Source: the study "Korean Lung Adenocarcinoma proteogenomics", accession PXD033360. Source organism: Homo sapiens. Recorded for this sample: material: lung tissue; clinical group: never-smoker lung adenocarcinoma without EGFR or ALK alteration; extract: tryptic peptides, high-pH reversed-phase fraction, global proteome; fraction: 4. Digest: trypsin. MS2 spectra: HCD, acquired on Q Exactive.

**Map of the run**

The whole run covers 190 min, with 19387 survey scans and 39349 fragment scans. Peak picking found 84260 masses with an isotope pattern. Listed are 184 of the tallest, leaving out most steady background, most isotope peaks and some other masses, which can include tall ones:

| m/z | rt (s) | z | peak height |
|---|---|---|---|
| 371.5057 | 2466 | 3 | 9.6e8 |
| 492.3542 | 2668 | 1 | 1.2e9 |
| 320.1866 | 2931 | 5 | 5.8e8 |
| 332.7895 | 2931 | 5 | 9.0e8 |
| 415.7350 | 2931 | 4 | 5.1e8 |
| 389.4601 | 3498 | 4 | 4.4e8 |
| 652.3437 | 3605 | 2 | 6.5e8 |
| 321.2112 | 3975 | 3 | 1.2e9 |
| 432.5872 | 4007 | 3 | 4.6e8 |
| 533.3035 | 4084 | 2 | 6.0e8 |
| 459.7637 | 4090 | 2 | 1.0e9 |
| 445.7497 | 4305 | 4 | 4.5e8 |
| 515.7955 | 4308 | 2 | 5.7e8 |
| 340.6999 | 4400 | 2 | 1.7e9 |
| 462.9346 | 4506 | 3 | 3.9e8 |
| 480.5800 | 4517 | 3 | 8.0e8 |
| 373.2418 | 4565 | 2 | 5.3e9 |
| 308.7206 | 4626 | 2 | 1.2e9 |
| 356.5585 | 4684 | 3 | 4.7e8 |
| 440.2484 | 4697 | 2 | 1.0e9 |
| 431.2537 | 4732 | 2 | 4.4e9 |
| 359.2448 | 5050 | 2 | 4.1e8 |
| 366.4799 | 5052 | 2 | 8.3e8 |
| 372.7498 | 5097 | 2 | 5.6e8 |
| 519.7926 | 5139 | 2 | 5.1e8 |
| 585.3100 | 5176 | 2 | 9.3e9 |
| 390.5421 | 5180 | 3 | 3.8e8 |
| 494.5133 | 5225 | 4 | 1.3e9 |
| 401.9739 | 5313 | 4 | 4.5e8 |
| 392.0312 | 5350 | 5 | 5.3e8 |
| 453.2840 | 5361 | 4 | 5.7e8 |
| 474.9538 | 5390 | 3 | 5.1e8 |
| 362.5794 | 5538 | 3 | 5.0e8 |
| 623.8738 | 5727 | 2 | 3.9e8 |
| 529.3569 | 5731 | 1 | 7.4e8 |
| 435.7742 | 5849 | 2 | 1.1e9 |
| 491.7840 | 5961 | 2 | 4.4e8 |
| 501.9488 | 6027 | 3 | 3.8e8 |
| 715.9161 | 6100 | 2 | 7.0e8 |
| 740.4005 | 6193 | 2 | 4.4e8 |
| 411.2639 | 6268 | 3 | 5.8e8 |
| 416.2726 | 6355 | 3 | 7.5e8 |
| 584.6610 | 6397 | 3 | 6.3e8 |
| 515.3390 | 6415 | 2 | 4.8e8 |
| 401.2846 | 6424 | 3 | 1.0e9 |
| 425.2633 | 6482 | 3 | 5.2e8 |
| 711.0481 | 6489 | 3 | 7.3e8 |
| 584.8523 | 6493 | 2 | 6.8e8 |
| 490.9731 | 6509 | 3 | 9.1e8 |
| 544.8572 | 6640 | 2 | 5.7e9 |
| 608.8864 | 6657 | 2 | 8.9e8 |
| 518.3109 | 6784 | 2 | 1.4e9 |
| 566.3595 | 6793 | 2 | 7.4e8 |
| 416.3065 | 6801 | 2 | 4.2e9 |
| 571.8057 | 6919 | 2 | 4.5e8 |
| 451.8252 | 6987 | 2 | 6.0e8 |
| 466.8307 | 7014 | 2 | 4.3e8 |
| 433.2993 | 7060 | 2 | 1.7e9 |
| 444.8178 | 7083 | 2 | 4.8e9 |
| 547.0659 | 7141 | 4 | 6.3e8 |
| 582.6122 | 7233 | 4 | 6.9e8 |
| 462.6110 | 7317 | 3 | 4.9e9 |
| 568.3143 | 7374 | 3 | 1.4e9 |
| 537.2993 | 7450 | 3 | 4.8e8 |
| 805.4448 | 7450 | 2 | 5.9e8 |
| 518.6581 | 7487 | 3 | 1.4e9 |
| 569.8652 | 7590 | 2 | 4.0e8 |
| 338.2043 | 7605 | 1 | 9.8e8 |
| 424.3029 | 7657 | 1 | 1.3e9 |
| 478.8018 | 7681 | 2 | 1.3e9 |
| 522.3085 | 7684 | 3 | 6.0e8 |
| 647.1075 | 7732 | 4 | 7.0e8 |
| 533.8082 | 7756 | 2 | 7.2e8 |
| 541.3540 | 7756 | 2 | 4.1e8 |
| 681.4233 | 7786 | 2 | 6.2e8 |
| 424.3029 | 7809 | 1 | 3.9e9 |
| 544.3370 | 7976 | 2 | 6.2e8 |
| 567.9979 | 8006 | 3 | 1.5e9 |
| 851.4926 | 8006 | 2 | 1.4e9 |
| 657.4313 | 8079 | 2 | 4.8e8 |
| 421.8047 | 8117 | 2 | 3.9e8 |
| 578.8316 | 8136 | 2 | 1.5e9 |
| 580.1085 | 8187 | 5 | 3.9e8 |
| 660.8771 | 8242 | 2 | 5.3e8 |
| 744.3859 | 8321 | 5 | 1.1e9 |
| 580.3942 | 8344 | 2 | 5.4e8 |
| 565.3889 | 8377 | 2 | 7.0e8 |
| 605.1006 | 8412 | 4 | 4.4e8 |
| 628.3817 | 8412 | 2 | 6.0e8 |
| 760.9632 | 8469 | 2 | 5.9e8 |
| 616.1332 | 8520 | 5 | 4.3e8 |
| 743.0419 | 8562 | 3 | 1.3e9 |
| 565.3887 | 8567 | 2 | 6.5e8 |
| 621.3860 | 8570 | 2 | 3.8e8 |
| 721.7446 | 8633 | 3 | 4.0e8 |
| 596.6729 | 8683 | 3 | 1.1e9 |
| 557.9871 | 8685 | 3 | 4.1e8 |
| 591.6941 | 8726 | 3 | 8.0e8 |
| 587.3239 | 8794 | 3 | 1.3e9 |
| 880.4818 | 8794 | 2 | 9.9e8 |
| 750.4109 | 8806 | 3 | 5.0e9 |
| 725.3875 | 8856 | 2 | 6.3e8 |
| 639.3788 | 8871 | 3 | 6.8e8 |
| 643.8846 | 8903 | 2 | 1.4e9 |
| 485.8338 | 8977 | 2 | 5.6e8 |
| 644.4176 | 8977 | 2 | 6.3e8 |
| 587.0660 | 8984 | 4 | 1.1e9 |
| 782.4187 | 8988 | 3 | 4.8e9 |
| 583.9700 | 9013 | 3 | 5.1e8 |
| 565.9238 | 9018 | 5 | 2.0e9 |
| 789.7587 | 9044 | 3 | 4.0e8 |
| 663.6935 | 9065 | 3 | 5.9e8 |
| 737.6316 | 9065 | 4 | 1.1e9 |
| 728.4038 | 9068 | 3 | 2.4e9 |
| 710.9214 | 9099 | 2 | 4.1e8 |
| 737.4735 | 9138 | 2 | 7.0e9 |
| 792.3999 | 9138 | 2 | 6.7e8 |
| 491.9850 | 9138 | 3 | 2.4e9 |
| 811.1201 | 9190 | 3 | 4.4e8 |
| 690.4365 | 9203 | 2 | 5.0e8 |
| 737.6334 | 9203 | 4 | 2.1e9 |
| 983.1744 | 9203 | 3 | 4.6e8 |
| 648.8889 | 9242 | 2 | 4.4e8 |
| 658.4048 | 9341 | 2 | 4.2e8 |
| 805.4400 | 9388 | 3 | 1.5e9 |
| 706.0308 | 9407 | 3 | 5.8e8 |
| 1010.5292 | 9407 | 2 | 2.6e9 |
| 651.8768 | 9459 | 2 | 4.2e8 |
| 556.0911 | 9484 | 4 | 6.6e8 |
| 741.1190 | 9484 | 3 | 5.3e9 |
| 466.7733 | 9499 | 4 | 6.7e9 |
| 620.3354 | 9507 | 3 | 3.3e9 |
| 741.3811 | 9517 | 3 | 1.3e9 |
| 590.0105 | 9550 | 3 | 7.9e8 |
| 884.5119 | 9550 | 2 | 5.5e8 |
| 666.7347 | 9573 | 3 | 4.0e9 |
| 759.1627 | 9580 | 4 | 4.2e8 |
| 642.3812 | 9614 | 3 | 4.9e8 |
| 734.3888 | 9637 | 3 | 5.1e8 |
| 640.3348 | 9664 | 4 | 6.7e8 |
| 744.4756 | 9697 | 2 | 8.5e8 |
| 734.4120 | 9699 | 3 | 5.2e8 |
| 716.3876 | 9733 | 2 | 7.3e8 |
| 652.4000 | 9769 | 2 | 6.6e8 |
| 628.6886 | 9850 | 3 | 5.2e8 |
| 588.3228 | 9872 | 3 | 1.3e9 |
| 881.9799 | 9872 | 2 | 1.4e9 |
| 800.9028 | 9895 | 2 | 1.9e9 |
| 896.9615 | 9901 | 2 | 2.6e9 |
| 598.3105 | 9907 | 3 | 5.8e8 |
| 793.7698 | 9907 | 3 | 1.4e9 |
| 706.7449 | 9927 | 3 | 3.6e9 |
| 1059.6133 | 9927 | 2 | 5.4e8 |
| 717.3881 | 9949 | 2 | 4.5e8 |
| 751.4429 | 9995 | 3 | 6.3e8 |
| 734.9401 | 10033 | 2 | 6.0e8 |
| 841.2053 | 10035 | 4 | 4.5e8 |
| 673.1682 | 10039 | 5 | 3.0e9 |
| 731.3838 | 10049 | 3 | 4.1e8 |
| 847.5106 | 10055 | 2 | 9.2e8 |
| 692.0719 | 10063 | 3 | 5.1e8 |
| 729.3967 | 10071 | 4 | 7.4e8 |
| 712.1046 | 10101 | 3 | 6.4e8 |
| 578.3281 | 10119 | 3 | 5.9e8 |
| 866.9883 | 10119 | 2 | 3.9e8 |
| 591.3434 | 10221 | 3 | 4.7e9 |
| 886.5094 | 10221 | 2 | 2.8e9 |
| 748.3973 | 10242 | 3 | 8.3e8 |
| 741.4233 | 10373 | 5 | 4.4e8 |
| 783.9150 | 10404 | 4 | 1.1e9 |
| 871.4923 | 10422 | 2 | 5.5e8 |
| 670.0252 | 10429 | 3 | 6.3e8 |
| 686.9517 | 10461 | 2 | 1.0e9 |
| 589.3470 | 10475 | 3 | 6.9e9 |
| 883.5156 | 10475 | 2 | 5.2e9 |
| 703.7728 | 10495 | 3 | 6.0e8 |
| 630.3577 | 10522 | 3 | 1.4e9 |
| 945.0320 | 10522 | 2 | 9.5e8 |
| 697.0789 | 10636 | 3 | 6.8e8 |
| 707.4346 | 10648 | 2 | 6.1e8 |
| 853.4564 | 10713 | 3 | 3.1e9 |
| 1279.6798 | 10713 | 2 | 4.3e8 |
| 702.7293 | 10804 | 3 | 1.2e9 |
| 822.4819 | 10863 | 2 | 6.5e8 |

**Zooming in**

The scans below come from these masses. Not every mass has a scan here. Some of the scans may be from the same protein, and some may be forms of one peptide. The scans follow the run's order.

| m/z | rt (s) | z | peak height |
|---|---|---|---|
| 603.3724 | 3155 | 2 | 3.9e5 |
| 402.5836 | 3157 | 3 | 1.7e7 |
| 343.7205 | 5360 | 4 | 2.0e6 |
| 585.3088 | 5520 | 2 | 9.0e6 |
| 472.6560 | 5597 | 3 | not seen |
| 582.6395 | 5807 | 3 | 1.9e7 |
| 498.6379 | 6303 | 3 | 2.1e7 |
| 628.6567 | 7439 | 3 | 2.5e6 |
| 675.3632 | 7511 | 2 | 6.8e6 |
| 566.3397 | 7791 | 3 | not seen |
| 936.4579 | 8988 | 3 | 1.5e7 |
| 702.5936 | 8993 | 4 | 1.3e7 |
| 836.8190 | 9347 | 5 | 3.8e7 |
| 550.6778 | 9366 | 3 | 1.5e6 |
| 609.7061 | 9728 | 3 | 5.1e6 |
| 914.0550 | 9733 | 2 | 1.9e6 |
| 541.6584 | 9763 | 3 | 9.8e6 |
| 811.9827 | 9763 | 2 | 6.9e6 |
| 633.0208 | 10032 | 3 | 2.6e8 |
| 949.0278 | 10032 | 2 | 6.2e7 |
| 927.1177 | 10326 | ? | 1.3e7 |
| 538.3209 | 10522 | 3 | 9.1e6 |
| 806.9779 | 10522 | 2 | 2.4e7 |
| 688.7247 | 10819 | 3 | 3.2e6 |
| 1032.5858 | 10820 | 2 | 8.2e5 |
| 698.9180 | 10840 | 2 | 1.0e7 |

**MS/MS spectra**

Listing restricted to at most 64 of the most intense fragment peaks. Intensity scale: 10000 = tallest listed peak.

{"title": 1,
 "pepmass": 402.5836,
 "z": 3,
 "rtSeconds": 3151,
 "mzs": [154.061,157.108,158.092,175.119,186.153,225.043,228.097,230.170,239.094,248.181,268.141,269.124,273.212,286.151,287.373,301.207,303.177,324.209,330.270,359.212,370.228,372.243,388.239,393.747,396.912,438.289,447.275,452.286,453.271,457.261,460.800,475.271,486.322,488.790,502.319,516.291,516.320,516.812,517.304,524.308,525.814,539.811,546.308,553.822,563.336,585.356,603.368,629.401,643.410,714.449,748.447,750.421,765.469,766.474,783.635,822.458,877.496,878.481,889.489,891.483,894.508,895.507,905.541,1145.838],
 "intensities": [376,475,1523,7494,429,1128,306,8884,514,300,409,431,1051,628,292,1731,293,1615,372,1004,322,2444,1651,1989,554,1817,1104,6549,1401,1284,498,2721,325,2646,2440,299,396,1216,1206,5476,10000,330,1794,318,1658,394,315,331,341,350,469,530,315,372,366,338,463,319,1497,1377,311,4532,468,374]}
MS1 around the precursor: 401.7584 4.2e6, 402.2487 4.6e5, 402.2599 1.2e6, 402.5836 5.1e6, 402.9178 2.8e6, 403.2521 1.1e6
Best hit: (tmt)-ASSAK(tmt)QR (near certain)
From: Albumin (ALB, P02768)
Assigned peaks: 157.11 = y1-H2O | 158.09 = y1-NH3 | 175.12 = y1 | 230.17 = whole tag | 273.21 = a1 | 286.15 = y2-NH3 | 301.21 = b1 | 303.18 = y2 | 370.23 = b2-H2O | 388.24 = b2 | 396.91 = precursor-NH3+++ | 447.28 = a3 | 452.29 = b5++ | 453.27 = y6++ | 457.26 = b3-H2O | 475.27 = b3 | 516.32 = b6++ | 546.31 = b4 | 603.37 = precursor++ | 643.41 = y3-NH3 | 714.45 = y4-NH3 | 905.54 = y6

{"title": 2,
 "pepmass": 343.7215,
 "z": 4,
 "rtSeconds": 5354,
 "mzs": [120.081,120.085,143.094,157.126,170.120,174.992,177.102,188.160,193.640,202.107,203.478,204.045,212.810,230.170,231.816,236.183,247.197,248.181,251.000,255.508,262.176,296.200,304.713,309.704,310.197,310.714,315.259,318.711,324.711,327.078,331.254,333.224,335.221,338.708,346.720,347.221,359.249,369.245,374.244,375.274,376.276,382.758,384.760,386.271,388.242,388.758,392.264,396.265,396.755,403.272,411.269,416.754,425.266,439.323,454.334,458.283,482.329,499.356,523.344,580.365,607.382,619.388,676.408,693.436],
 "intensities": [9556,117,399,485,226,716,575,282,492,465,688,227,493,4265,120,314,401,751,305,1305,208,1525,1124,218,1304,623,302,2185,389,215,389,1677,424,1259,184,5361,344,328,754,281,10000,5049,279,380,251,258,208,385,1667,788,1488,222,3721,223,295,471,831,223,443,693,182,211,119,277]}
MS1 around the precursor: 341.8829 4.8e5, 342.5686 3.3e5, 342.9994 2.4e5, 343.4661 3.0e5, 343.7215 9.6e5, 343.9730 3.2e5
Best hit: (tmt)-RIHGVGFK(tmt) (near certain)
From: Large ribosomal subunit protein eL31 (RPL31, P62899)
Assigned peaks: 120.08 = imm(F) | 193.64 = b1++ | 212.81 = b3+++ | 230.17 = whole tag | 231.82 = b4+++ | 262.18 = y2++ | 309.70 = b3-H2O++ | 310.20 = b3-NH3++ | 318.71 = b3++ | 338.71 = b4-NH3++ | 347.22 = b4++ | 359.25 = y1-NH3 | 376.28 = y1 | 386.27 = b1 | 388.24 = b5-NH3++ | 396.76 = b5++ | 416.75 = b6-NH3++ | 425.27 = b6++ | 482.33 = b2-NH3 | 499.36 = b2 | 523.34 = y2 | 580.37 = y3 | 619.39 = b3-NH3 | 676.41 = b4-NH3 | 693.44 = b4

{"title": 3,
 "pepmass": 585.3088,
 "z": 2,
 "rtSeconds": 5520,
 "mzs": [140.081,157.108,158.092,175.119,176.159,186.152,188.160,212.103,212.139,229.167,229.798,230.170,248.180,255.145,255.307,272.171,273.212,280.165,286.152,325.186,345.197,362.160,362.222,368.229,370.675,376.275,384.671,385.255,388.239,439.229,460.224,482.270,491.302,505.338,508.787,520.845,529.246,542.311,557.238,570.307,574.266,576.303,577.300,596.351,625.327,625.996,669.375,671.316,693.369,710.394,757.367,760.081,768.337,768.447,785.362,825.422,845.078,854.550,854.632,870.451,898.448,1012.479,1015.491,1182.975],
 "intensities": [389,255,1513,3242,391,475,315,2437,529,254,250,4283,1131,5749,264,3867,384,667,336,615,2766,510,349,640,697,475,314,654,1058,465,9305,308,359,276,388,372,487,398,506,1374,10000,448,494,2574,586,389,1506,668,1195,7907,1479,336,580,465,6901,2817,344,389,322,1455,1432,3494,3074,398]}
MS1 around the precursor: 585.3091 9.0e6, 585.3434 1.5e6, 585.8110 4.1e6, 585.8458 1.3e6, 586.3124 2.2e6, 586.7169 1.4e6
Best hit: (tmt)-DDNPNLPR (near certain)
From: Albumin (ALB, P02768)
Assigned peaks: 157.11 = y1-H2O | 158.09 = y1-NH3 | 175.12 = y1 | 212.10 = internal-NP | 230.17 = whole tag | 255.15 = y2-NH3 | 272.17 = y2 | 325.19 = internal-PNL | 345.20 = b1 | 368.23 = y3-NH3 | 385.26 = y3 | 439.23 = internal-NPNL | 460.22 = b2 | 482.27 = y4-NH3 | 557.24 = b3-NH3 | 574.27 = b3 | 576.30 = precursor-H2O++ | 596.35 = y5 | 671.32 = b4 | 693.37 = y6-NH3 | 710.39 = y6 | 757.37 = a5 | 768.34 = b5-NH3 | 785.36 = b5 | 825.42 = y7 | 870.45 = a6 | 898.45 = b6

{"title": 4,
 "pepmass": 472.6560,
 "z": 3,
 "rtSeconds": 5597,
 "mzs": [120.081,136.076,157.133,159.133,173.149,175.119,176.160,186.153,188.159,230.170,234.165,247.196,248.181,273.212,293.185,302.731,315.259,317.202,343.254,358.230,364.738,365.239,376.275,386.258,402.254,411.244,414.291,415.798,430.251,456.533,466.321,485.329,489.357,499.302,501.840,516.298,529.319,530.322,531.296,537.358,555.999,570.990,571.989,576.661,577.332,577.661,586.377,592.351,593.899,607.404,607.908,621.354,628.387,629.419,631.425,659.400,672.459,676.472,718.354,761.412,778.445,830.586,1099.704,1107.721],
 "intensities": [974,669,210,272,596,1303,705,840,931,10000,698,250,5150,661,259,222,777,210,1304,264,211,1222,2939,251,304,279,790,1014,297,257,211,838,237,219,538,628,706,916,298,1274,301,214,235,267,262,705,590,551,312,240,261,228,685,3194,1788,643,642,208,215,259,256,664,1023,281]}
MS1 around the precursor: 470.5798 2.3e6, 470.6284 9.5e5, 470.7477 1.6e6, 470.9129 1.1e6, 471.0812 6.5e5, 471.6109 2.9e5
Best hit: (tmt)-LAATPK(tmt)K(tmt) (very likely)
From: Histone H1.0 (H1-0, P07305)
Assigned peaks: 230.17 = whole tag | 315.26 = a1 | 343.25 = b1 | 376.28 = y1 | 414.29 = b2 | 415.80 = y3++ | 466.32 = y4++ | 485.33 = b3 | 501.84 = y5++ | 537.36 = y6++ | 586.38 = b4 | 830.59 = y3

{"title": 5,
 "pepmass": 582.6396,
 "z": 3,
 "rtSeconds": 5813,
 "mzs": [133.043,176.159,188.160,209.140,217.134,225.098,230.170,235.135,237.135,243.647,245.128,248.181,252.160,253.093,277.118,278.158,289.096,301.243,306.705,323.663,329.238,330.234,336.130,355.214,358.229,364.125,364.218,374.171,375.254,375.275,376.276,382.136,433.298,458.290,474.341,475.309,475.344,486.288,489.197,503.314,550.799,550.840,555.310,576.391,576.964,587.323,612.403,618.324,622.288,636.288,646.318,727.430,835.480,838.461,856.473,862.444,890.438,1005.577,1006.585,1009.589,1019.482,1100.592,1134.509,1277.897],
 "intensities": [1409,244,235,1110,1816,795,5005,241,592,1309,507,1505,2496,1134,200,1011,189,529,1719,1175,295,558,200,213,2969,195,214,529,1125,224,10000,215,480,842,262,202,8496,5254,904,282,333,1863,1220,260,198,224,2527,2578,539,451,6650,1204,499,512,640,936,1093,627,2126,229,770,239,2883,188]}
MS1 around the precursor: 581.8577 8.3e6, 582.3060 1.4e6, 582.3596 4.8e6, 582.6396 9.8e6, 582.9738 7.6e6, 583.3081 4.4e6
Best hit: (tmt)-QQC(cam)PFEDHVK(tmt) (near certain)
From: Albumin (ALB, P02768)
Assigned peaks: 133.04 = imm(C(cam)) | 209.14 = internal-HV-CO | 217.13 = internal-PF-CO | 225.10 = internal-DH-CO | 230.17 = whole tag | 237.14 = internal-HV | 245.13 = internal-PF | 253.09 = internal-DH | 277.12 = internal-FE | 289.10 = internal-QC(cam) | 306.71 = y3++ | 330.23 = a1 | 355.21 = y4-H2O++ | 358.23 = b1 | 364.13 = internal-EDH-H2O | 364.22 = y4++ | 374.17 = internal-PFE | 376.28 = y1 | 382.14 = internal-EDH | 458.29 = a2 | 475.34 = y2 | 486.29 = b2 | 489.20 = internal-PFED | 550.80 = y7++ | 576.96 = precursor-NH3+++ | 612.40 = y3 | 618.32 = a3 | 636.29 = b8++ | 646.32 = b3 | 727.43 = y4 | 838.46 = y5-H2O | 856.47 = y5 | 862.44 = a5 | 890.44 = b5 | 1019.48 = b6 | 1100.59 = y7 | 1134.51 = b7

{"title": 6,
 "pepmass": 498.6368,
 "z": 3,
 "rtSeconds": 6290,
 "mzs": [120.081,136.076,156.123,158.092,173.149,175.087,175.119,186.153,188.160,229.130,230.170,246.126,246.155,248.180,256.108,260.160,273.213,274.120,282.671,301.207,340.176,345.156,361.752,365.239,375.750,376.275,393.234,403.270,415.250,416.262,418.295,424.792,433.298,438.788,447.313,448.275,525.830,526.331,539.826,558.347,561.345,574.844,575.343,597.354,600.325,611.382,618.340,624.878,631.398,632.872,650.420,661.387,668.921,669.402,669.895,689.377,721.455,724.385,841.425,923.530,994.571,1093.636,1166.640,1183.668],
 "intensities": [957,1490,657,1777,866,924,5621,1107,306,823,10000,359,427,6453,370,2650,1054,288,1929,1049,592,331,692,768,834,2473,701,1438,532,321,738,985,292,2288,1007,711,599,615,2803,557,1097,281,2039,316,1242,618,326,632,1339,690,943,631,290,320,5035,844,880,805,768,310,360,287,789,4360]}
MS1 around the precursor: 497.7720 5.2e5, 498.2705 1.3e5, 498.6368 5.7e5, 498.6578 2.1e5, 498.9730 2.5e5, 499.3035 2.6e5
Best hit: (tmt)-AFK(tmt)AW(ox)AVAR (very likely)
From: Albumin (ALB, P02768)
Assigned peaks: 120.08 = imm(F) | 158.09 = y1-NH3 | 175.12 = y1 | 229.13 = y2-NH3 | 230.17 = whole tag | 246.16 = y2 | 273.21 = a1 | 301.21 = b1 | 345.16 = internal-AW(ox)A | 403.27 = b3++ | 416.26 = y4 | 438.79 = b4++ | 448.28 = b2 | 539.83 = b5++ | 575.34 = b6++ | 597.35 = y8++ | 618.34 = y5 | 624.88 = b7++ | 689.38 = y6

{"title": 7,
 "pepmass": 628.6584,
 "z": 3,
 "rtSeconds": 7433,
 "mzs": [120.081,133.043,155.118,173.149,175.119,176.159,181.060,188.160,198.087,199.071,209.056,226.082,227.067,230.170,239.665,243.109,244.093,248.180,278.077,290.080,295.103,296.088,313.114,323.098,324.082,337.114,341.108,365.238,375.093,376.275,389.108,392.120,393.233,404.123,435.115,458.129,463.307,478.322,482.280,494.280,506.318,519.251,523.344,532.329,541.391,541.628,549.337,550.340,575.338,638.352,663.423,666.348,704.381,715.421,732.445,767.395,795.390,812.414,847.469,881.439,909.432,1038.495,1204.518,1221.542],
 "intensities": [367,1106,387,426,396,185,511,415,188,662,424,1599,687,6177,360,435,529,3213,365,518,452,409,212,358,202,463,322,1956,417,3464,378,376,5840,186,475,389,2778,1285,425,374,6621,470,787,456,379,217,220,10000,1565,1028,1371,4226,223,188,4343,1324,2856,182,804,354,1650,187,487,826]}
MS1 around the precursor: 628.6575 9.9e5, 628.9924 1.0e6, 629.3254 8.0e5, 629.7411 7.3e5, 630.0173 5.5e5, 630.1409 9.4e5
Best hit: (tmt)-YIC(cam)ENQDS(-h2o)ISSK(tmt) (very likely)
From: Albumin (ALB, P02768)
Assigned peaks: 133.04 = imm(C(cam)) | 226.08 = internal-EN-H2O | 230.17 = whole tag | 243.11 = internal-NQ | 244.09 = internal-EN | 290.08 = internal-C(cam)E | 295.10 = internal-QDS(-h2o)-H2O | 313.11 = internal-QDS(-h2o) | 365.24 = a1 | 376.28 = y1 | 393.23 = b1 | 404.12 = internal-C(cam)EN | 463.31 = y2 | 478.32 = a2 | 506.32 = b2 | 532.33 = y3-H2O | 550.34 = y3 | 638.35 = a3 | 663.42 = y4 | 666.35 = b3 | 715.42 = y5-NH3 | 732.45 = y5 | 767.40 = a4 | 795.39 = b4 | 847.47 = y6 | 881.44 = a5 | 909.43 = b5 | 1204.52 = b8-NH3 | 1221.54 = b8

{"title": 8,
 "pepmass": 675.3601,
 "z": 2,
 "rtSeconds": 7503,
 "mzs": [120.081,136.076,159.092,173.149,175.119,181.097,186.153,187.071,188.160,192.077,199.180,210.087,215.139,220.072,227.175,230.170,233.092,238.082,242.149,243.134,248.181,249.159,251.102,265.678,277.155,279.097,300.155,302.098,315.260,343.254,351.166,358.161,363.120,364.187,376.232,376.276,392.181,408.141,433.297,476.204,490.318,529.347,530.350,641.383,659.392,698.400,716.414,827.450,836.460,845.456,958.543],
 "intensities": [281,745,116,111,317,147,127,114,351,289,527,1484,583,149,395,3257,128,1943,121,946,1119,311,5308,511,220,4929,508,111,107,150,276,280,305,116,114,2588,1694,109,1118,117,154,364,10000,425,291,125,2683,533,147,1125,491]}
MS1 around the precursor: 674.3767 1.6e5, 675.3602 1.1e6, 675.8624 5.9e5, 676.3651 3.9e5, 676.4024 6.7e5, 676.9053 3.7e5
Best hit: DYILEGEPGK(tmt) (near certain)
From: Signal recognition particle subunit SRP68 (SRP68, Q9UHB9)
Assigned peaks: 136.08 = imm(Y) | 187.07 = internal-EG | 199.18 = internal-IL-CO | 215.14 = internal-LE-CO | 227.18 = internal-IL | 230.17 = whole tag | 243.13 = internal-LE | 249.16 = internal-YI-CO | 251.10 = a2 | 277.16 = internal-YI | 279.10 = b2 | 300.16 = internal-LEG | 364.19 = a3 | 376.28 = y1 | 392.18 = b3 | 433.30 = y2 | 530.35 = y3 | 641.38 = y4-H2O | 659.39 = y4 | 698.40 = y5-H2O | 716.41 = y5 | 827.45 = y6-H2O | 845.46 = y6 | 958.54 = y7

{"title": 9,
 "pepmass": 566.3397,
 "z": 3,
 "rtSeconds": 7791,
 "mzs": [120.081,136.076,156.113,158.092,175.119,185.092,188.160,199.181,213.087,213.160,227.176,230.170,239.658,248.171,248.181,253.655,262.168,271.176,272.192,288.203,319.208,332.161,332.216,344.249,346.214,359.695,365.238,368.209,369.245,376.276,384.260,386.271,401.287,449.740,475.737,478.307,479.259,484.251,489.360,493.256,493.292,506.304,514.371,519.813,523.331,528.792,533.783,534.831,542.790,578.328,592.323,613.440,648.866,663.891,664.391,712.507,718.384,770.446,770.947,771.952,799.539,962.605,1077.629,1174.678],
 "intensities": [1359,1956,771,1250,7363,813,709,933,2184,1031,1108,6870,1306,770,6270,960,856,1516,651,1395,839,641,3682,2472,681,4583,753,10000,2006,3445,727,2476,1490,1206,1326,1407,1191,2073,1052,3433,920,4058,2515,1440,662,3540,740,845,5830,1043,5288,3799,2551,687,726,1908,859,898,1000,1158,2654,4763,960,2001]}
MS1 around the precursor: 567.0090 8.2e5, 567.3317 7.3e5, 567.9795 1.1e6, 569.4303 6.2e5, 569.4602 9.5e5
Best hit: (tmt)-RHPDYSVVLLLR (near certain)
From: Albumin (ALB, P02768)
Assigned peaks: 136.08 = imm(Y) | 158.09 = y1-NH3 | 175.12 = y1 | 185.09 = internal-PD-CO | 199.18 = internal-LL-CO | 213.09 = internal-PD | 213.16 = internal-VL | 227.18 = internal-LL | 230.17 = whole tag | 253.66 = b2-NH3++ | 262.17 = b2++ | 271.18 = y2-NH3 | 288.20 = y2 | 359.70 = b4-NH3++ | 368.21 = b4++ | 384.26 = y3-NH3 | 386.27 = b1 | 401.29 = y3 | 449.74 = b5++ | 484.25 = b6-H2O++ | 493.26 = b6++ | 506.30 = b2-NH3 | 514.37 = y4 | 523.33 = b2 | 533.78 = b7-H2O++ | 542.79 = b7++ | 592.32 = b8++ | 613.44 = y5 | 648.87 = b9++ | 712.51 = y6 | 718.38 = b4-NH3 | 799.54 = y7 | 962.61 = y8 | 1077.63 = y9 | 1174.68 = y10

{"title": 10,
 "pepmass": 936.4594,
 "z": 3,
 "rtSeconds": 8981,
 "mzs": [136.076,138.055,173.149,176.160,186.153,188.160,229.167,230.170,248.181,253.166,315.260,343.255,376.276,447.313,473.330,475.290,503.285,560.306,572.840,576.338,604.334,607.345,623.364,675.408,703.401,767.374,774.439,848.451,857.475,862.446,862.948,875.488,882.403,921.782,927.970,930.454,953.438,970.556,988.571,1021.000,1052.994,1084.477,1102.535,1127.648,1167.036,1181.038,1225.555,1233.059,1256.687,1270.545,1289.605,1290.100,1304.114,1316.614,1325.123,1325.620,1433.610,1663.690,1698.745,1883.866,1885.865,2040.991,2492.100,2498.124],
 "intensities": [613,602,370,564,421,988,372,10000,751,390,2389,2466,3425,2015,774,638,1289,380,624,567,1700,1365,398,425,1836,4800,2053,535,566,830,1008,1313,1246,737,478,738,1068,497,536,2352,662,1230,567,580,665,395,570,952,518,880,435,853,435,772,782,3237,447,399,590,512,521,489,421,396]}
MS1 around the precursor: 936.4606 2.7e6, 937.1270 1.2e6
Best hit: (tmt)-LC(cam)TVATLRETYGEMADC(cam)C(cam)AK(tmt) (near certain)
From: Albumin (ALB, P02768)
Assigned peaks: 136.08 = imm(Y) | 230.17 = whole tag | 315.26 = a1 | 343.26 = b1 | 376.28 = y1 | 447.31 = y2 | 475.29 = a2 | 503.29 = b2 | 572.84 = b8++ | 576.34 = a3 | 604.33 = b3 | 607.35 = y3 | 675.41 = a4 | 703.40 = b4 | 767.37 = y4 | 774.44 = b5 | 857.48 = b6-H2O | 862.45 = b13++ | 862.95 = b13++ isotope | 875.49 = b6 | 882.40 = y5 | 927.97 = b14++ | 930.45 = precursor-H2O+++ | 953.44 = y6 | 970.56 = b7-H2O | 988.57 = b7 | 1021.00 = b16++ | 1052.99 = y16++ | 1084.48 = y7 | 1127.65 = b8-NH3 | 1181.04 = b18++ | 1233.06 = y19++ | 1256.69 = b9-NH3 | 1270.55 = y9 | 1433.61 = y10 | 1663.69 = y12 | 2040.99 = b16

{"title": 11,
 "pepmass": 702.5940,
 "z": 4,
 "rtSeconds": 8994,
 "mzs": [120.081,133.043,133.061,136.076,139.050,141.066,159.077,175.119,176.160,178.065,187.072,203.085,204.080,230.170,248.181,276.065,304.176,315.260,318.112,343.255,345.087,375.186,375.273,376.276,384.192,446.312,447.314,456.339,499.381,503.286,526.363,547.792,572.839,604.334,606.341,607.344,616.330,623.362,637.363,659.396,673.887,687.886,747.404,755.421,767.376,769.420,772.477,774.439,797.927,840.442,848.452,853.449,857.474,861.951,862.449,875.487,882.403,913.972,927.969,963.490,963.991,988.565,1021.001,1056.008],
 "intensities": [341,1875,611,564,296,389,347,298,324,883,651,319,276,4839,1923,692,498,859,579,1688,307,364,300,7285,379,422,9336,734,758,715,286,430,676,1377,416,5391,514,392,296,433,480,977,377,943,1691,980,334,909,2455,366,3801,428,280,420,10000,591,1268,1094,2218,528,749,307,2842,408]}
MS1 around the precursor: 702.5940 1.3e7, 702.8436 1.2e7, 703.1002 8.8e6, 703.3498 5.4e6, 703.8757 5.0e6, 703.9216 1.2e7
Same neutral mass as scan 10, at another charge and at about the same time. Shared peaks include scan 10's b13++, b14++, b16++, y1, y2, y3, y4 and y5.
Best hit: (tmt)-LC(cam)TVATLRETYGEMADC(cam)C(cam)AK(tmt) (near certain)
From: Albumin (ALB, P02768)
Assigned peaks: 133.04 = imm(C(cam)) | 136.08 = imm(Y) | 159.08 = internal-GE-CO | 187.07 = internal-GE | 203.09 = internal-MA | 230.17 = whole tag | 276.07 = internal-DC(cam) | 304.18 = y3++ | 315.26 = a1 | 318.11 = internal-GEM | 343.26 = b1 | 376.28 = y1 | 384.19 = y4++ | 447.31 = y2 | 503.29 = b2 | 572.84 = b8++ | 604.33 = b3 | 607.34 = y3 | 637.36 = b9++ | 687.89 = b10++ | 767.38 = y4 | 769.42 = b11++ | 774.44 = b5 | 797.93 = b12++ | 853.45 = b13-H2O++ | 857.47 = b6-H2O | 862.45 = b13++ | 875.49 = b6 | 882.40 = y5 | 927.97 = b14++ | 963.49 = b15++ | 963.99 = b15++ isotope | 988.57 = b7 | 1021.00 = b16++

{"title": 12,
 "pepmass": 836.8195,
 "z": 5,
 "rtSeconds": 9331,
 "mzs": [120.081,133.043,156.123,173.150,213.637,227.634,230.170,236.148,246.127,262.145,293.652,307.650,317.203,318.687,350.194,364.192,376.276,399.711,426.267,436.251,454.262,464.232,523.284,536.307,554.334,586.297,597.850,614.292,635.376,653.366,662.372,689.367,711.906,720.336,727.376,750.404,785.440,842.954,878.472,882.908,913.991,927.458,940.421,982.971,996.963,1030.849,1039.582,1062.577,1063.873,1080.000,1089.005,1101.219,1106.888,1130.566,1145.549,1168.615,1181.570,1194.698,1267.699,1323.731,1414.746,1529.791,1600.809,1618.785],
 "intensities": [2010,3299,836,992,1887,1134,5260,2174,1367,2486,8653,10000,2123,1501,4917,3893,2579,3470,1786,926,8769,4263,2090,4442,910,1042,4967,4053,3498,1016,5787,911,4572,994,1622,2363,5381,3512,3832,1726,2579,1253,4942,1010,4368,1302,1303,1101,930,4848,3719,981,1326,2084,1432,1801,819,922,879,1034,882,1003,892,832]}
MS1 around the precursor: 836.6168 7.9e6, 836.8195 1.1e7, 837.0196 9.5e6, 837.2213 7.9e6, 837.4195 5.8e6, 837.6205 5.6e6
Best hit: (tmt)-SHC(cam)IAEVENDEM(ox)PADLPSLAADFVESK(tmt)DVC(cam)K(tmt) (near certain)
From: Albumin (ALB, P02768)
Assigned peaks: 120.08 = imm(F) | 133.04 = imm(C(cam)) | 227.63 = b2++ | 230.17 = whole tag | 307.65 = b3++ | 317.20 = b1 | 364.19 = b4++ | 376.28 = y1 | 399.71 = b5++ | 426.27 = a2 | 436.25 = b2-H2O | 454.26 = b2 | 464.23 = b6++ | 536.31 = y2 | 554.33 = y5++ | 586.30 = a3 | 597.85 = y6++ | 614.29 = b3 | 635.38 = y3 | 653.37 = y7-H2O++ | 662.37 = y7++ | 689.37 = internal-ESK(tmt)D | 711.91 = y8++ | 727.38 = b4 | 750.40 = y4 | 785.44 = y9++ | 842.95 = y10++ | 878.47 = y11++ | 913.99 = y12++ | 927.46 = b6 | 1062.58 = y15++ | 1194.70 = y6 | 1323.73 = y7 | 1618.79 = y25-NH3++

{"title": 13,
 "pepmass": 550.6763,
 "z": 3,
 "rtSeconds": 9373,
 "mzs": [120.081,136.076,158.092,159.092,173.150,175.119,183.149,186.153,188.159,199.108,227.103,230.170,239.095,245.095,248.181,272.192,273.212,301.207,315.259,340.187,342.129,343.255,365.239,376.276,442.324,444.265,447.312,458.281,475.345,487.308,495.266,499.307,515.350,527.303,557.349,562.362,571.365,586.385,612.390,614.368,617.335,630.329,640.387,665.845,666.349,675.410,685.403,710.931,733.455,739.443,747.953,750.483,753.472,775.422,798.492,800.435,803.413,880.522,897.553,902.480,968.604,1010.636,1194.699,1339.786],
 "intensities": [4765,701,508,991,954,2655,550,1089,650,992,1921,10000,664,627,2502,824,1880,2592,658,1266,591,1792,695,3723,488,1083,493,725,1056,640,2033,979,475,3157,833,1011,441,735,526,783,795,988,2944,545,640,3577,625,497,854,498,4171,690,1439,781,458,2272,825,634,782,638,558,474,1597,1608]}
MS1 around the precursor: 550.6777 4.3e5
Best hit: (tmt)-APELLFFAK(tmt)R (near certain)
From: Albumin (ALB, P02768)
Assigned peaks: 120.08 = imm(F) | 158.09 = y1-NH3 | 175.12 = y1 | 230.17 = whole tag | 273.21 = a1 | 301.21 = b1 | 340.19 = internal-PEL | 499.31 = a3 | 515.35 = y2-NH3 | 527.30 = b3 | 562.36 = y7++ | 586.39 = y3-NH3 | 612.39 = a4 | 640.39 = b4 | 675.41 = y9++ | 733.46 = y4-NH3 | 750.48 = y4 | 753.47 = b5 | 880.52 = y5-NH3 | 897.55 = y5 | 1010.64 = y6

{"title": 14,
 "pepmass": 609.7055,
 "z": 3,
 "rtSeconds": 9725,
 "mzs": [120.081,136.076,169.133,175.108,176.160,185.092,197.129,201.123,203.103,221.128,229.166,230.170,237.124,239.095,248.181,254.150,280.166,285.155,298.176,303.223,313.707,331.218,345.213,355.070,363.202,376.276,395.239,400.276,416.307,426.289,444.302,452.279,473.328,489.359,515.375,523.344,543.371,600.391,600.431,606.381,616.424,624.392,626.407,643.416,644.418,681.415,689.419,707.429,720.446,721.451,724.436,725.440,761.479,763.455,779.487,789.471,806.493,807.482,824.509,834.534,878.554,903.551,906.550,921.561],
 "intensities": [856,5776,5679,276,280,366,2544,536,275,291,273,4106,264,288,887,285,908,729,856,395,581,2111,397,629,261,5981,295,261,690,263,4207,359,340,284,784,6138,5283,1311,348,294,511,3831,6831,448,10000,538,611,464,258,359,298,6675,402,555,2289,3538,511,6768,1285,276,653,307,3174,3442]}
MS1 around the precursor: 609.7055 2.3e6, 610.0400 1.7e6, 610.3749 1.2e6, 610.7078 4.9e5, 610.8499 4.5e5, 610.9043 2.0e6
Best hit: (tmt)-TLVTYVPVTTFK(tmt) (near certain)
From: Large ribosomal subunit protein eL31 (RPL31, P62899)
Assigned peaks: 120.08 = imm(F) | 136.08 = imm(Y) | 169.13 = internal-VP-CO | 175.11 = internal-TT-CO | 185.09 = internal-TT-H2O | 197.13 = internal-VP | 201.12 = internal-VT | 203.10 = internal-TT | 230.17 = whole tag | 280.17 = internal-PVT-H2O | 298.18 = internal-PVT | 303.22 = a1 | 331.22 = b1 | 376.28 = y1 | 416.31 = a2 | 426.29 = b2-H2O | 444.30 = b2 | 452.28 = y6-H2O++ | 515.38 = a3 | 523.34 = y2 | 543.37 = b3 | 606.38 = y3-H2O | 616.42 = a4 | 624.39 = y3 | 626.41 = b4-H2O | 644.42 = b4 | 707.43 = y4-H2O | 725.44 = y4 | 779.49 = a5 | 789.47 = b5-H2O | 806.49 = y5-H2O | 807.48 = b5 | 824.51 = y5 | 878.55 = a6 | 903.55 = y6-H2O | 906.55 = b6 | 921.56 = y6

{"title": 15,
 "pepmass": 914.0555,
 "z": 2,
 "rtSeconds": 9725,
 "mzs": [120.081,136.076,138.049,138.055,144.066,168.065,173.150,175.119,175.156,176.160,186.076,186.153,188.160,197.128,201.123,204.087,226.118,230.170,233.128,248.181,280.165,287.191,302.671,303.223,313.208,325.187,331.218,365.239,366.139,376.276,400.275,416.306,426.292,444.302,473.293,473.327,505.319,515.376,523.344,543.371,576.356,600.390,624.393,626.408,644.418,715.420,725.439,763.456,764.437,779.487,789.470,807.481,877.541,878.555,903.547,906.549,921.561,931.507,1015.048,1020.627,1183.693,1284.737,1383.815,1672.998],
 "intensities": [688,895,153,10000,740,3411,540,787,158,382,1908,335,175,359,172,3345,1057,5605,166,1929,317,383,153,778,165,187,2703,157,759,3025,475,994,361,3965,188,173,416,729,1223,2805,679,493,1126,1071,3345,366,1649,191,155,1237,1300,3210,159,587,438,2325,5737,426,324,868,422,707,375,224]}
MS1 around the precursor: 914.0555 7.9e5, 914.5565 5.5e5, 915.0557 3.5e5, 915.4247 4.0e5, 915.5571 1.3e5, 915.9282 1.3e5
The same neutral mass as scan 14, at another charge and at about the same time. Shared peaks include that scan's b4, b5, b6, y1, y2, y3, y4 and y6.
Best hit: (tmt)-TLVTYVPVTTFK(tmt) (near certain)
From: Large ribosomal subunit protein eL31 (RPL31, P62899)
Assigned peaks: 120.08 = imm(F) | 136.08 = imm(Y) | 197.13 = internal-VP | 201.12 = internal-VT | 230.17 = whole tag | 303.22 = a1 | 331.22 = b1 | 376.28 = y1 | 416.31 = a2 | 426.29 = b2-H2O | 444.30 = b2 | 515.38 = a3 | 523.34 = y2 | 543.37 = b3 | 624.39 = y3 | 626.41 = b4-H2O | 644.42 = b4 | 725.44 = y4 | 779.49 = a5 | 789.47 = b5-H2O | 807.48 = b5 | 878.56 = a6 | 903.55 = y6-H2O | 906.55 = b6 | 921.56 = y6 | 1020.63 = y7 | 1183.69 = y8 | 1284.74 = y9 | 1383.82 = y10

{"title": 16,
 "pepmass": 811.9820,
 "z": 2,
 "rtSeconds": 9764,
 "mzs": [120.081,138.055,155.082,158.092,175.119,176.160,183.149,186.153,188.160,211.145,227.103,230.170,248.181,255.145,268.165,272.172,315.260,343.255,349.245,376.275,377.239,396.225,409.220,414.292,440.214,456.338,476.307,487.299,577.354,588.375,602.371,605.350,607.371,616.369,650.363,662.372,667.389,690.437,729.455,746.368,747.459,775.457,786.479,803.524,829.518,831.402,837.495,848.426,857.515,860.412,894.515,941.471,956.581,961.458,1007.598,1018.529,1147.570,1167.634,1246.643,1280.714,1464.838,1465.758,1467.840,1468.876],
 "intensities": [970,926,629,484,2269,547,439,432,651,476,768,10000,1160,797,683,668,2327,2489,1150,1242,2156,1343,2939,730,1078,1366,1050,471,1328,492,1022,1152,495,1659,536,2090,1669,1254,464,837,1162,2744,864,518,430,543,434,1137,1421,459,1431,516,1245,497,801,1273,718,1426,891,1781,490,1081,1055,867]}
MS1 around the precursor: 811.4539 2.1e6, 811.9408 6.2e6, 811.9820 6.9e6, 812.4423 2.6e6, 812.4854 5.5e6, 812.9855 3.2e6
Best hit: (tmt)-ILC(cam)IGAVPGLQPR (near certain)
From: Rho guanine nucleotide exchange factor 17 (ARHGEF17, Q96PE2)
Assigned peaks: 158.09 = y1-NH3 | 175.12 = y1 | 230.17 = whole tag | 255.15 = y2-NH3 | 268.17 = internal-AVP | 272.17 = y2 | 315.26 = a1 | 343.26 = b1 | 396.23 = internal-PGLQ | 456.34 = b2 | 588.38 = a3 | 616.37 = b3 | 650.36 = y6-NH3 | 667.39 = y6 | 729.46 = b4 | 786.48 = b5 | 829.52 = a6 | 837.50 = y8 | 857.52 = b6 | 894.52 = y9 | 956.58 = b7 | 1007.60 = y10 | 1167.63 = y11 | 1280.71 = y12

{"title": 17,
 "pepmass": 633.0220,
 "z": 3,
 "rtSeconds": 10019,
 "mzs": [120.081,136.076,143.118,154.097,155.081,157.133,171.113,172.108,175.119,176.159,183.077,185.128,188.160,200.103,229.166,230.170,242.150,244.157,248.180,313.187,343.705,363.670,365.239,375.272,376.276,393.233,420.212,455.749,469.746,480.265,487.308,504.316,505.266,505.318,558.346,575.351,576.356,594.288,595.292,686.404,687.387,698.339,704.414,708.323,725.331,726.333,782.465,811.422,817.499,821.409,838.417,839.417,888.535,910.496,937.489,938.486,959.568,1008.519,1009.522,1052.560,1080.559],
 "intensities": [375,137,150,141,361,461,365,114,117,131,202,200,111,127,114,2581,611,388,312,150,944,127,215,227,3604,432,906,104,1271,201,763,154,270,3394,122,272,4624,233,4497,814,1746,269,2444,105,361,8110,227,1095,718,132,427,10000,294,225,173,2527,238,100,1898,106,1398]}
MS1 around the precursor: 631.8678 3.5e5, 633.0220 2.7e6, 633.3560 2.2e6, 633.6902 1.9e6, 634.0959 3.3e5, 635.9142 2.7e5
Best hit: (tmt)-YSDMIVAAIQAEK(tmt) (near certain)
From: Histone H1.0 (H1-0, P07305)
Assigned peaks: 136.08 = imm(Y) | 143.12 = internal-VA-CO | 157.13 = internal-AI-CO | 171.11 = internal-VA | 172.11 = internal-QA-CO | 185.13 = internal-AI | 200.10 = internal-QA | 230.17 = whole tag | 242.15 = internal-IQ | 244.16 = y2-H2O++ | 313.19 = internal-AIQ | 343.71 = y4-H2O++ | 365.24 = a1 | 376.28 = y1 | 393.23 = b1 | 480.27 = b2 | 487.31 = y2-H2O | 505.32 = y2 | 558.35 = y3-H2O | 576.36 = y3 | 595.29 = b3 | 686.40 = y4-H2O | 687.39 = y4-NH3 | 698.34 = a4 | 704.41 = y4 | 708.32 = b4-H2O | 726.33 = b4 | 811.42 = a5 | 817.50 = y5 | 821.41 = b5-H2O | 839.42 = b5 | 888.54 = y6 | 910.50 = a6 | 938.49 = b6 | 959.57 = y7 | 1009.52 = b7 | 1052.56 = a8 | 1080.56 = b8

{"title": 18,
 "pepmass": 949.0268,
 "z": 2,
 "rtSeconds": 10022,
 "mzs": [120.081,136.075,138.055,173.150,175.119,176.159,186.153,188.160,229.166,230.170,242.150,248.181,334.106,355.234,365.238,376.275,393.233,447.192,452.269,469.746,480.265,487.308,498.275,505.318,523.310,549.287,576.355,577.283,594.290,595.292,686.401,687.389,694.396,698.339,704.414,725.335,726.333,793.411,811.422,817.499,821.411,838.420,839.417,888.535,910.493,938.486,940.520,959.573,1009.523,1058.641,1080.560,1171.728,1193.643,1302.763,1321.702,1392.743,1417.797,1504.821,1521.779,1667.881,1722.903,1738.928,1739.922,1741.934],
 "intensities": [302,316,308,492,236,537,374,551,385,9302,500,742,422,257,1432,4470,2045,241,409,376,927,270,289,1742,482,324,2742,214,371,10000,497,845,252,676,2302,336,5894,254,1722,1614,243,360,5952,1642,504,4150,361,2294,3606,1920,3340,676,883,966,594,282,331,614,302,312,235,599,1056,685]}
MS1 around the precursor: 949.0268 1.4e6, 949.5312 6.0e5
Same neutral mass as scan 17, in a different charge state and at about the same time. Shared peaks include scan 17's b8, y1, y2, y3, y4, y5, y6 and y7.
Best hit: (tmt)-YSDMIVAAIQAEK(tmt) (near certain)
From: Histone H1.0 (H1-0, P07305)
Assigned peaks: 136.08 = imm(Y) | 230.17 = whole tag | 242.15 = internal-IQ | 334.11 = internal-SDM | 355.23 = internal-IVAA | 365.24 = a1 | 376.28 = y1 | 393.23 = b1 | 447.19 = internal-SDMI | 452.27 = a2 | 480.27 = b2 | 487.31 = y2-H2O | 505.32 = y2 | 576.36 = y3 | 577.28 = b3-H2O | 595.29 = b3 | 686.40 = y4-H2O | 687.39 = y4-NH3 | 698.34 = a4 | 704.41 = y4 | 726.33 = b4 | 811.42 = a5 | 817.50 = y5 | 821.41 = b5-H2O | 839.42 = b5 | 888.54 = y6 | 910.49 = a6 | 938.49 = b6 | 940.52 = precursor-NH3++ | 959.57 = y7 | 1009.52 = b7 | 1058.64 = y8 | 1080.56 = b8 | 1171.73 = y9 | 1193.64 = b9 | 1302.76 = y10 | 1321.70 = b10 | 1392.74 = b11 | 1417.80 = y11 | 1504.82 = y12 | 1521.78 = b12

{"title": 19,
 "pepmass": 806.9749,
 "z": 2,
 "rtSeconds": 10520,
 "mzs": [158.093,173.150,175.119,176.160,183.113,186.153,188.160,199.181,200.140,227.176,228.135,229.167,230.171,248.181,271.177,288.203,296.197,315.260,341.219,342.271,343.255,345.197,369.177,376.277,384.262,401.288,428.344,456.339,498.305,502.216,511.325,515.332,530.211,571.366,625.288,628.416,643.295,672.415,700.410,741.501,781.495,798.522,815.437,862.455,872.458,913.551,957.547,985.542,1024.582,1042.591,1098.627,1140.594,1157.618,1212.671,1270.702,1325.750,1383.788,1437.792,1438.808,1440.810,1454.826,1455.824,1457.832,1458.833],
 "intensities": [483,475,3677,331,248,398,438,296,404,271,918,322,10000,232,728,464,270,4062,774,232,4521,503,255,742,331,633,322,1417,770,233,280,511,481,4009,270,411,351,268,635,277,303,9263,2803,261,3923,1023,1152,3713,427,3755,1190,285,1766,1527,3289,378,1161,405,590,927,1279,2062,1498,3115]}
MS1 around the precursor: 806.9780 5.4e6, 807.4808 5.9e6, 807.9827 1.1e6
Best hit: (tmt)-IIDEDGLLNLIR (near certain)
From: Replication factor C subunit 1 (RFC1, P35251)
Assigned peaks: 158.09 = y1-NH3 | 175.12 = y1 | 199.18 = internal-LL-CO | 200.14 = internal-LN-CO | 227.18 = internal-LL | 228.14 = internal-LN | 230.17 = whole tag | 271.18 = y2-NH3 | 288.20 = y2 | 315.26 = a1 | 341.22 = internal-LLN | 343.26 = b1 | 384.26 = y3-NH3 | 401.29 = y3 | 428.34 = a2 | 456.34 = b2 | 498.31 = y4-NH3 | 515.33 = y4 | 571.37 = b3 | 628.42 = y5 | 672.42 = a4 | 700.41 = b4 | 741.50 = y6 | 781.50 = y7-NH3 | 798.52 = y7 | 815.44 = b5 | 872.46 = b6 | 913.55 = y8 | 957.55 = a7 | 985.54 = b7 | 1024.58 = y9-H2O | 1042.59 = y9 | 1098.63 = b8 | 1140.59 = y10-NH3 | 1157.62 = y10 | 1212.67 = b9 | 1270.70 = y11 | 1325.75 = b10

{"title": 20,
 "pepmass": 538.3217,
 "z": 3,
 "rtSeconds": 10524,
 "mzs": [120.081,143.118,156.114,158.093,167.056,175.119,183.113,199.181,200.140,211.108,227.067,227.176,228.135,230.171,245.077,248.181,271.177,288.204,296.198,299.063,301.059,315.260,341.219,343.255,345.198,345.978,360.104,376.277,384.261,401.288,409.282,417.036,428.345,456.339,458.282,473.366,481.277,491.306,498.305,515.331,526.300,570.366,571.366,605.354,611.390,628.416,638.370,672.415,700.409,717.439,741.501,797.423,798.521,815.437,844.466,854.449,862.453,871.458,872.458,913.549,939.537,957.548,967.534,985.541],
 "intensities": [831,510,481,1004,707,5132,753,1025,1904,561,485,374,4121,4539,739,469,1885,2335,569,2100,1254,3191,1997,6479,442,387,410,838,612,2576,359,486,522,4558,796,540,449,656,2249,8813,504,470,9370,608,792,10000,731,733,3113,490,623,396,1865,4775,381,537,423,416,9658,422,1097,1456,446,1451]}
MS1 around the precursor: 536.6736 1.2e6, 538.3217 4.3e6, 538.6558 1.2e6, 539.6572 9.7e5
The same neutral mass as scan 19, in a different charge state and at about the same time. Shared peaks include that scan's y1, y2, y3, y4, y5, y6, y7 and y8.
Best hit: (tmt)-IIDEDGLLNLIR (near certain)
From: Replication factor C subunit 1 (RFC1, P35251)
Assigned peaks: 158.09 = y1-NH3 | 175.12 = y1 | 199.18 = internal-LL-CO | 200.14 = internal-LN-CO | 227.07 = internal-DE-H2O | 227.18 = internal-LL | 228.14 = internal-LN | 230.17 = whole tag | 245.08 = internal-DE | 271.18 = y2-NH3 | 288.20 = y2 | 315.26 = a1 | 341.22 = internal-LLN | 343.26 = b1 | 360.10 = internal-DED | 384.26 = y3-NH3 | 401.29 = y3 | 428.35 = a2 | 456.34 = b2 | 498.31 = y4-NH3 | 515.33 = y4 | 571.37 = b3 | 611.39 = y5-NH3 | 628.42 = y5 | 672.42 = a4 | 700.41 = b4 | 741.50 = y6 | 797.42 = b5-H2O | 798.52 = y7 | 815.44 = b5 | 844.47 = a6 | 854.45 = b6-H2O | 872.46 = b6 | 913.55 = y8 | 957.55 = a7 | 967.53 = b7-H2O | 985.54 = b7

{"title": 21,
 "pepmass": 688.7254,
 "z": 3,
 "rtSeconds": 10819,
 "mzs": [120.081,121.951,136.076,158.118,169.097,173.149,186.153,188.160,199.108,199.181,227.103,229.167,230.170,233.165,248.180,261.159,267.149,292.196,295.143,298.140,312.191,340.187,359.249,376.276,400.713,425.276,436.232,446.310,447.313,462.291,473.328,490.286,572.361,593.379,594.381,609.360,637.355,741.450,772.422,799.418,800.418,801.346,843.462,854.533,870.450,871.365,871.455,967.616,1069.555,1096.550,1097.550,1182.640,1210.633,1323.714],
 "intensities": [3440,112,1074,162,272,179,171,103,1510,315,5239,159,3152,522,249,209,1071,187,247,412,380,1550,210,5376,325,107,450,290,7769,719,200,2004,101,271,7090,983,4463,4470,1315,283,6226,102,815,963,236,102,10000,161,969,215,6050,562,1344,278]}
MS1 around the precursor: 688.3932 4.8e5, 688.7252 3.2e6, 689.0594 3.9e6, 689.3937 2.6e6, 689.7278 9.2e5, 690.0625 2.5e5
Best hit: (tmt)-PYFYAPELLFFAK(tmt) (near certain)
From: Albumin (ALB, P02768)
Assigned peaks: 120.08 = imm(F) | 136.08 = imm(Y) | 169.10 = internal-AP | 199.11 = internal-PE-CO | 227.10 = internal-PE | 230.17 = whole tag | 233.17 = internal-LF-CO | 261.16 = internal-LF | 267.15 = internal-FF-CO | 295.14 = internal-FF | 298.14 = internal-APE | 340.19 = internal-PEL | 359.25 = y1-NH3 | 376.28 = y1 | 447.31 = y2 | 462.29 = a2 | 490.29 = b2 | 594.38 = y3 | 609.36 = a3 | 637.36 = b3 | 741.45 = y4 | 772.42 = a4 | 800.42 = b4 | 843.46 = a5 | 854.53 = y5 | 871.46 = b5 | 967.62 = y6 | 1069.56 = a7 | 1097.55 = b7 | 1182.64 = a8 | 1210.63 = b8 | 1323.71 = b9

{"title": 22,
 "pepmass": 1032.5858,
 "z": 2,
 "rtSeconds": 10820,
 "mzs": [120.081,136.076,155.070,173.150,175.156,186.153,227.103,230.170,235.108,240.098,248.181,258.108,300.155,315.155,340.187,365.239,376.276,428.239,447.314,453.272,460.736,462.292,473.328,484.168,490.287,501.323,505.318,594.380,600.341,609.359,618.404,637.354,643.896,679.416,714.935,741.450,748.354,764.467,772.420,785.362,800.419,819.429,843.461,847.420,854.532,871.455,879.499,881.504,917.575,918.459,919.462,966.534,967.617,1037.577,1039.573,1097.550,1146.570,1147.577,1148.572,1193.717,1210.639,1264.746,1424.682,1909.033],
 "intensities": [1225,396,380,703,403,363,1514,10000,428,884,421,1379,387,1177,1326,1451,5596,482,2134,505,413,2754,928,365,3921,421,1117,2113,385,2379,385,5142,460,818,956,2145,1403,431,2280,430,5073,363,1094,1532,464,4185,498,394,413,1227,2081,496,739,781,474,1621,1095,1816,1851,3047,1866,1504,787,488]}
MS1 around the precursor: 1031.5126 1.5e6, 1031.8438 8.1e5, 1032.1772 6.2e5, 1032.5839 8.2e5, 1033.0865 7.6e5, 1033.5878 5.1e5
Same neutral mass as scan 21, at another charge and at about the same time. Shared peaks include that scan's b7, b8, y1, y2, y3, y4, y5 and y6.
Best hit: (tmt)-PYFYAPELLFFAK(tmt) (near certain)
From: Albumin (ALB, P02768)
Assigned peaks: 120.08 = imm(F) | 136.08 = imm(Y) | 227.10 = internal-PE | 230.17 = whole tag | 235.11 = internal-YA | 340.19 = internal-PEL | 376.28 = y1 | 447.31 = y2 | 453.27 = internal-PELL | 462.29 = a2 | 490.29 = b2 | 594.38 = y3 | 600.34 = internal-PELLF | 609.36 = a3 | 637.35 = b3 | 741.45 = y4 | 772.42 = a4 | 800.42 = b4 | 843.46 = a5 | 854.53 = y5 | 871.46 = b5 | 967.62 = y6 | 1097.55 = b7 | 1193.72 = y8 | 1210.64 = b8 | 1264.75 = y9

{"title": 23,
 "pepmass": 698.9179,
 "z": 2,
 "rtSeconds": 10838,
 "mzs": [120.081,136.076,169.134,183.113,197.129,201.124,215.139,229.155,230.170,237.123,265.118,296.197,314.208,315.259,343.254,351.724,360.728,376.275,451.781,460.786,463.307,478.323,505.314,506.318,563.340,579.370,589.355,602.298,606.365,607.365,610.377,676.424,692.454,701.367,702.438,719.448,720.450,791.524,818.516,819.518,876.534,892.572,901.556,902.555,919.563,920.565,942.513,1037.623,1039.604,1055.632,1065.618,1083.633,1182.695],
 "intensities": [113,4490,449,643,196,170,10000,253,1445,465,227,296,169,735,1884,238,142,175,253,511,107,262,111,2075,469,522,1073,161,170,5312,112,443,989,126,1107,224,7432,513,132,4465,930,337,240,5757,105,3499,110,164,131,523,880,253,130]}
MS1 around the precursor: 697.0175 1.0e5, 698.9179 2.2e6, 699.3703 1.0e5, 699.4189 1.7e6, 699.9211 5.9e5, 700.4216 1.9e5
Best hit: (tmt)-LYTLVTYVPV (near certain)
From: Large ribosomal subunit protein eL31 (RPL31, P62899)
Assigned peaks: 136.08 = imm(Y) | 183.11 = internal-VT-H2O | 197.13 = y2-H2O | 201.12 = internal-VT | 215.14 = y2 | 230.17 = whole tag | 237.12 = internal-YT-CO | 265.12 = internal-YT | 296.20 = y3-H2O | 314.21 = y3 | 315.26 = a1 | 343.25 = b1 | 478.32 = a2 | 506.32 = b2 | 579.37 = a3 | 589.36 = b3-H2O | 607.37 = b3 | 692.45 = a4 | 702.44 = b4-H2O | 720.45 = b4 | 791.52 = a5 | 819.52 = b5 | 892.57 = a6 | 902.56 = b6-H2O | 920.57 = b6 | 1055.63 = a7 | 1065.62 = b7-H2O | 1083.63 = b7 | 1182.70 = b8

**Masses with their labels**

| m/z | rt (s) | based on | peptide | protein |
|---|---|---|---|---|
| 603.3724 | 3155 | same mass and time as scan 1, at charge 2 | (tmt)-ASSAK(tmt)QR | ALB |
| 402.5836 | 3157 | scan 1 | (tmt)-ASSAK(tmt)QR | ALB |
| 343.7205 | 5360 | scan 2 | (tmt)-RIHGVGFK(tmt) | RPL31 |
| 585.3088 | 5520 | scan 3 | (tmt)-DDNPNLPR | ALB |
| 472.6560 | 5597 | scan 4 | (tmt)-LAATPK(tmt)K(tmt) | H1-0 |
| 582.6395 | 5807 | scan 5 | (tmt)-QQC(cam)PFEDHVK(tmt) | ALB |
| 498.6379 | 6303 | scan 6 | (tmt)-AFK(tmt)AW(ox)AVAR | ALB |
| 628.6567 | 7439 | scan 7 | (tmt)-YIC(cam)ENQDS(-h2o)ISSK(tmt) | ALB |
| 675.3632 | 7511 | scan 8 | DYILEGEPGK(tmt) | SRP68 |
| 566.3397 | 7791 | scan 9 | (tmt)-RHPDYSVVLLLR | ALB |
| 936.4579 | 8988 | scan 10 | (tmt)-LC(cam)TVATLRETYGEMADC(cam)C(cam)AK(tmt) | ALB |
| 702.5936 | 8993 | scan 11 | (tmt)-LC(cam)TVATLRETYGEMADC(cam)C(cam)AK(tmt) | ALB |
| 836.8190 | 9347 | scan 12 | (tmt)-SHC(cam)IAEVENDEM(ox)PADLPSLAADFVESK(tmt)DVC(cam)K(tmt) | ALB |
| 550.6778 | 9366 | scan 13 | (tmt)-APELLFFAK(tmt)R | ALB |
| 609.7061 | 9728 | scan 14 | (tmt)-TLVTYVPVTTFK(tmt) | RPL31 |
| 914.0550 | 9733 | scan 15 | (tmt)-TLVTYVPVTTFK(tmt) | RPL31 |
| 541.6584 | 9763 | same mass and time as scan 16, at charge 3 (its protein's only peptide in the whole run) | (tmt)-ILC(cam)IGAVPGLQPR | ARHGEF17 (rests on one peptide) |
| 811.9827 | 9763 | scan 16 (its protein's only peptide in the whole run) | (tmt)-ILC(cam)IGAVPGLQPR | ARHGEF17 (rests on one peptide) |
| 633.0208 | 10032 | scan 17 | (tmt)-YSDMIVAAIQAEK(tmt) | H1-0 |
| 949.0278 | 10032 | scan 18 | (tmt)-YSDMIVAAIQAEK(tmt) | H1-0 |
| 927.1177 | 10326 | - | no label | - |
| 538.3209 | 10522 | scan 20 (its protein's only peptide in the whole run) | (tmt)-IIDEDGLLNLIR | RFC1 (rests on one peptide) |
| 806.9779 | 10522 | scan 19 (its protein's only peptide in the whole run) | (tmt)-IIDEDGLLNLIR | RFC1 (rests on one peptide) |
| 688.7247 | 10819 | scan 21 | (tmt)-PYFYAPELLFFAK(tmt) | ALB |
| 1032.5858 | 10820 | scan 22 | (tmt)-PYFYAPELLFFAK(tmt) | ALB |
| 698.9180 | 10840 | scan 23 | (tmt)-LYTLVTYVPV | RPL31 |

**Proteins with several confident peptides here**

- Scans 1, 3, 5, 6, 7, 9, 10, 11, 12, 13, 21 and 22: 10 peptides of Albumin (ALB, P02768). These scans cover residues 56-65, 98-117, 131-138, 171-184, 215-221, 234-242, 287-298, 311-341 and 361-372 of its 609 residues.
- Scans 2, 14, 15 and 23: 3 peptides of Large ribosomal subunit protein eL31 (RPL31, P62899). These scans cover residues 32-39 and 102-115 of its 125 residues.
- Scans 4, 17 and 18: 2 peptides of Histone H1.0 (H1-0, P07305). These scans cover residues 28-40 and 150-156 of its 194 residues.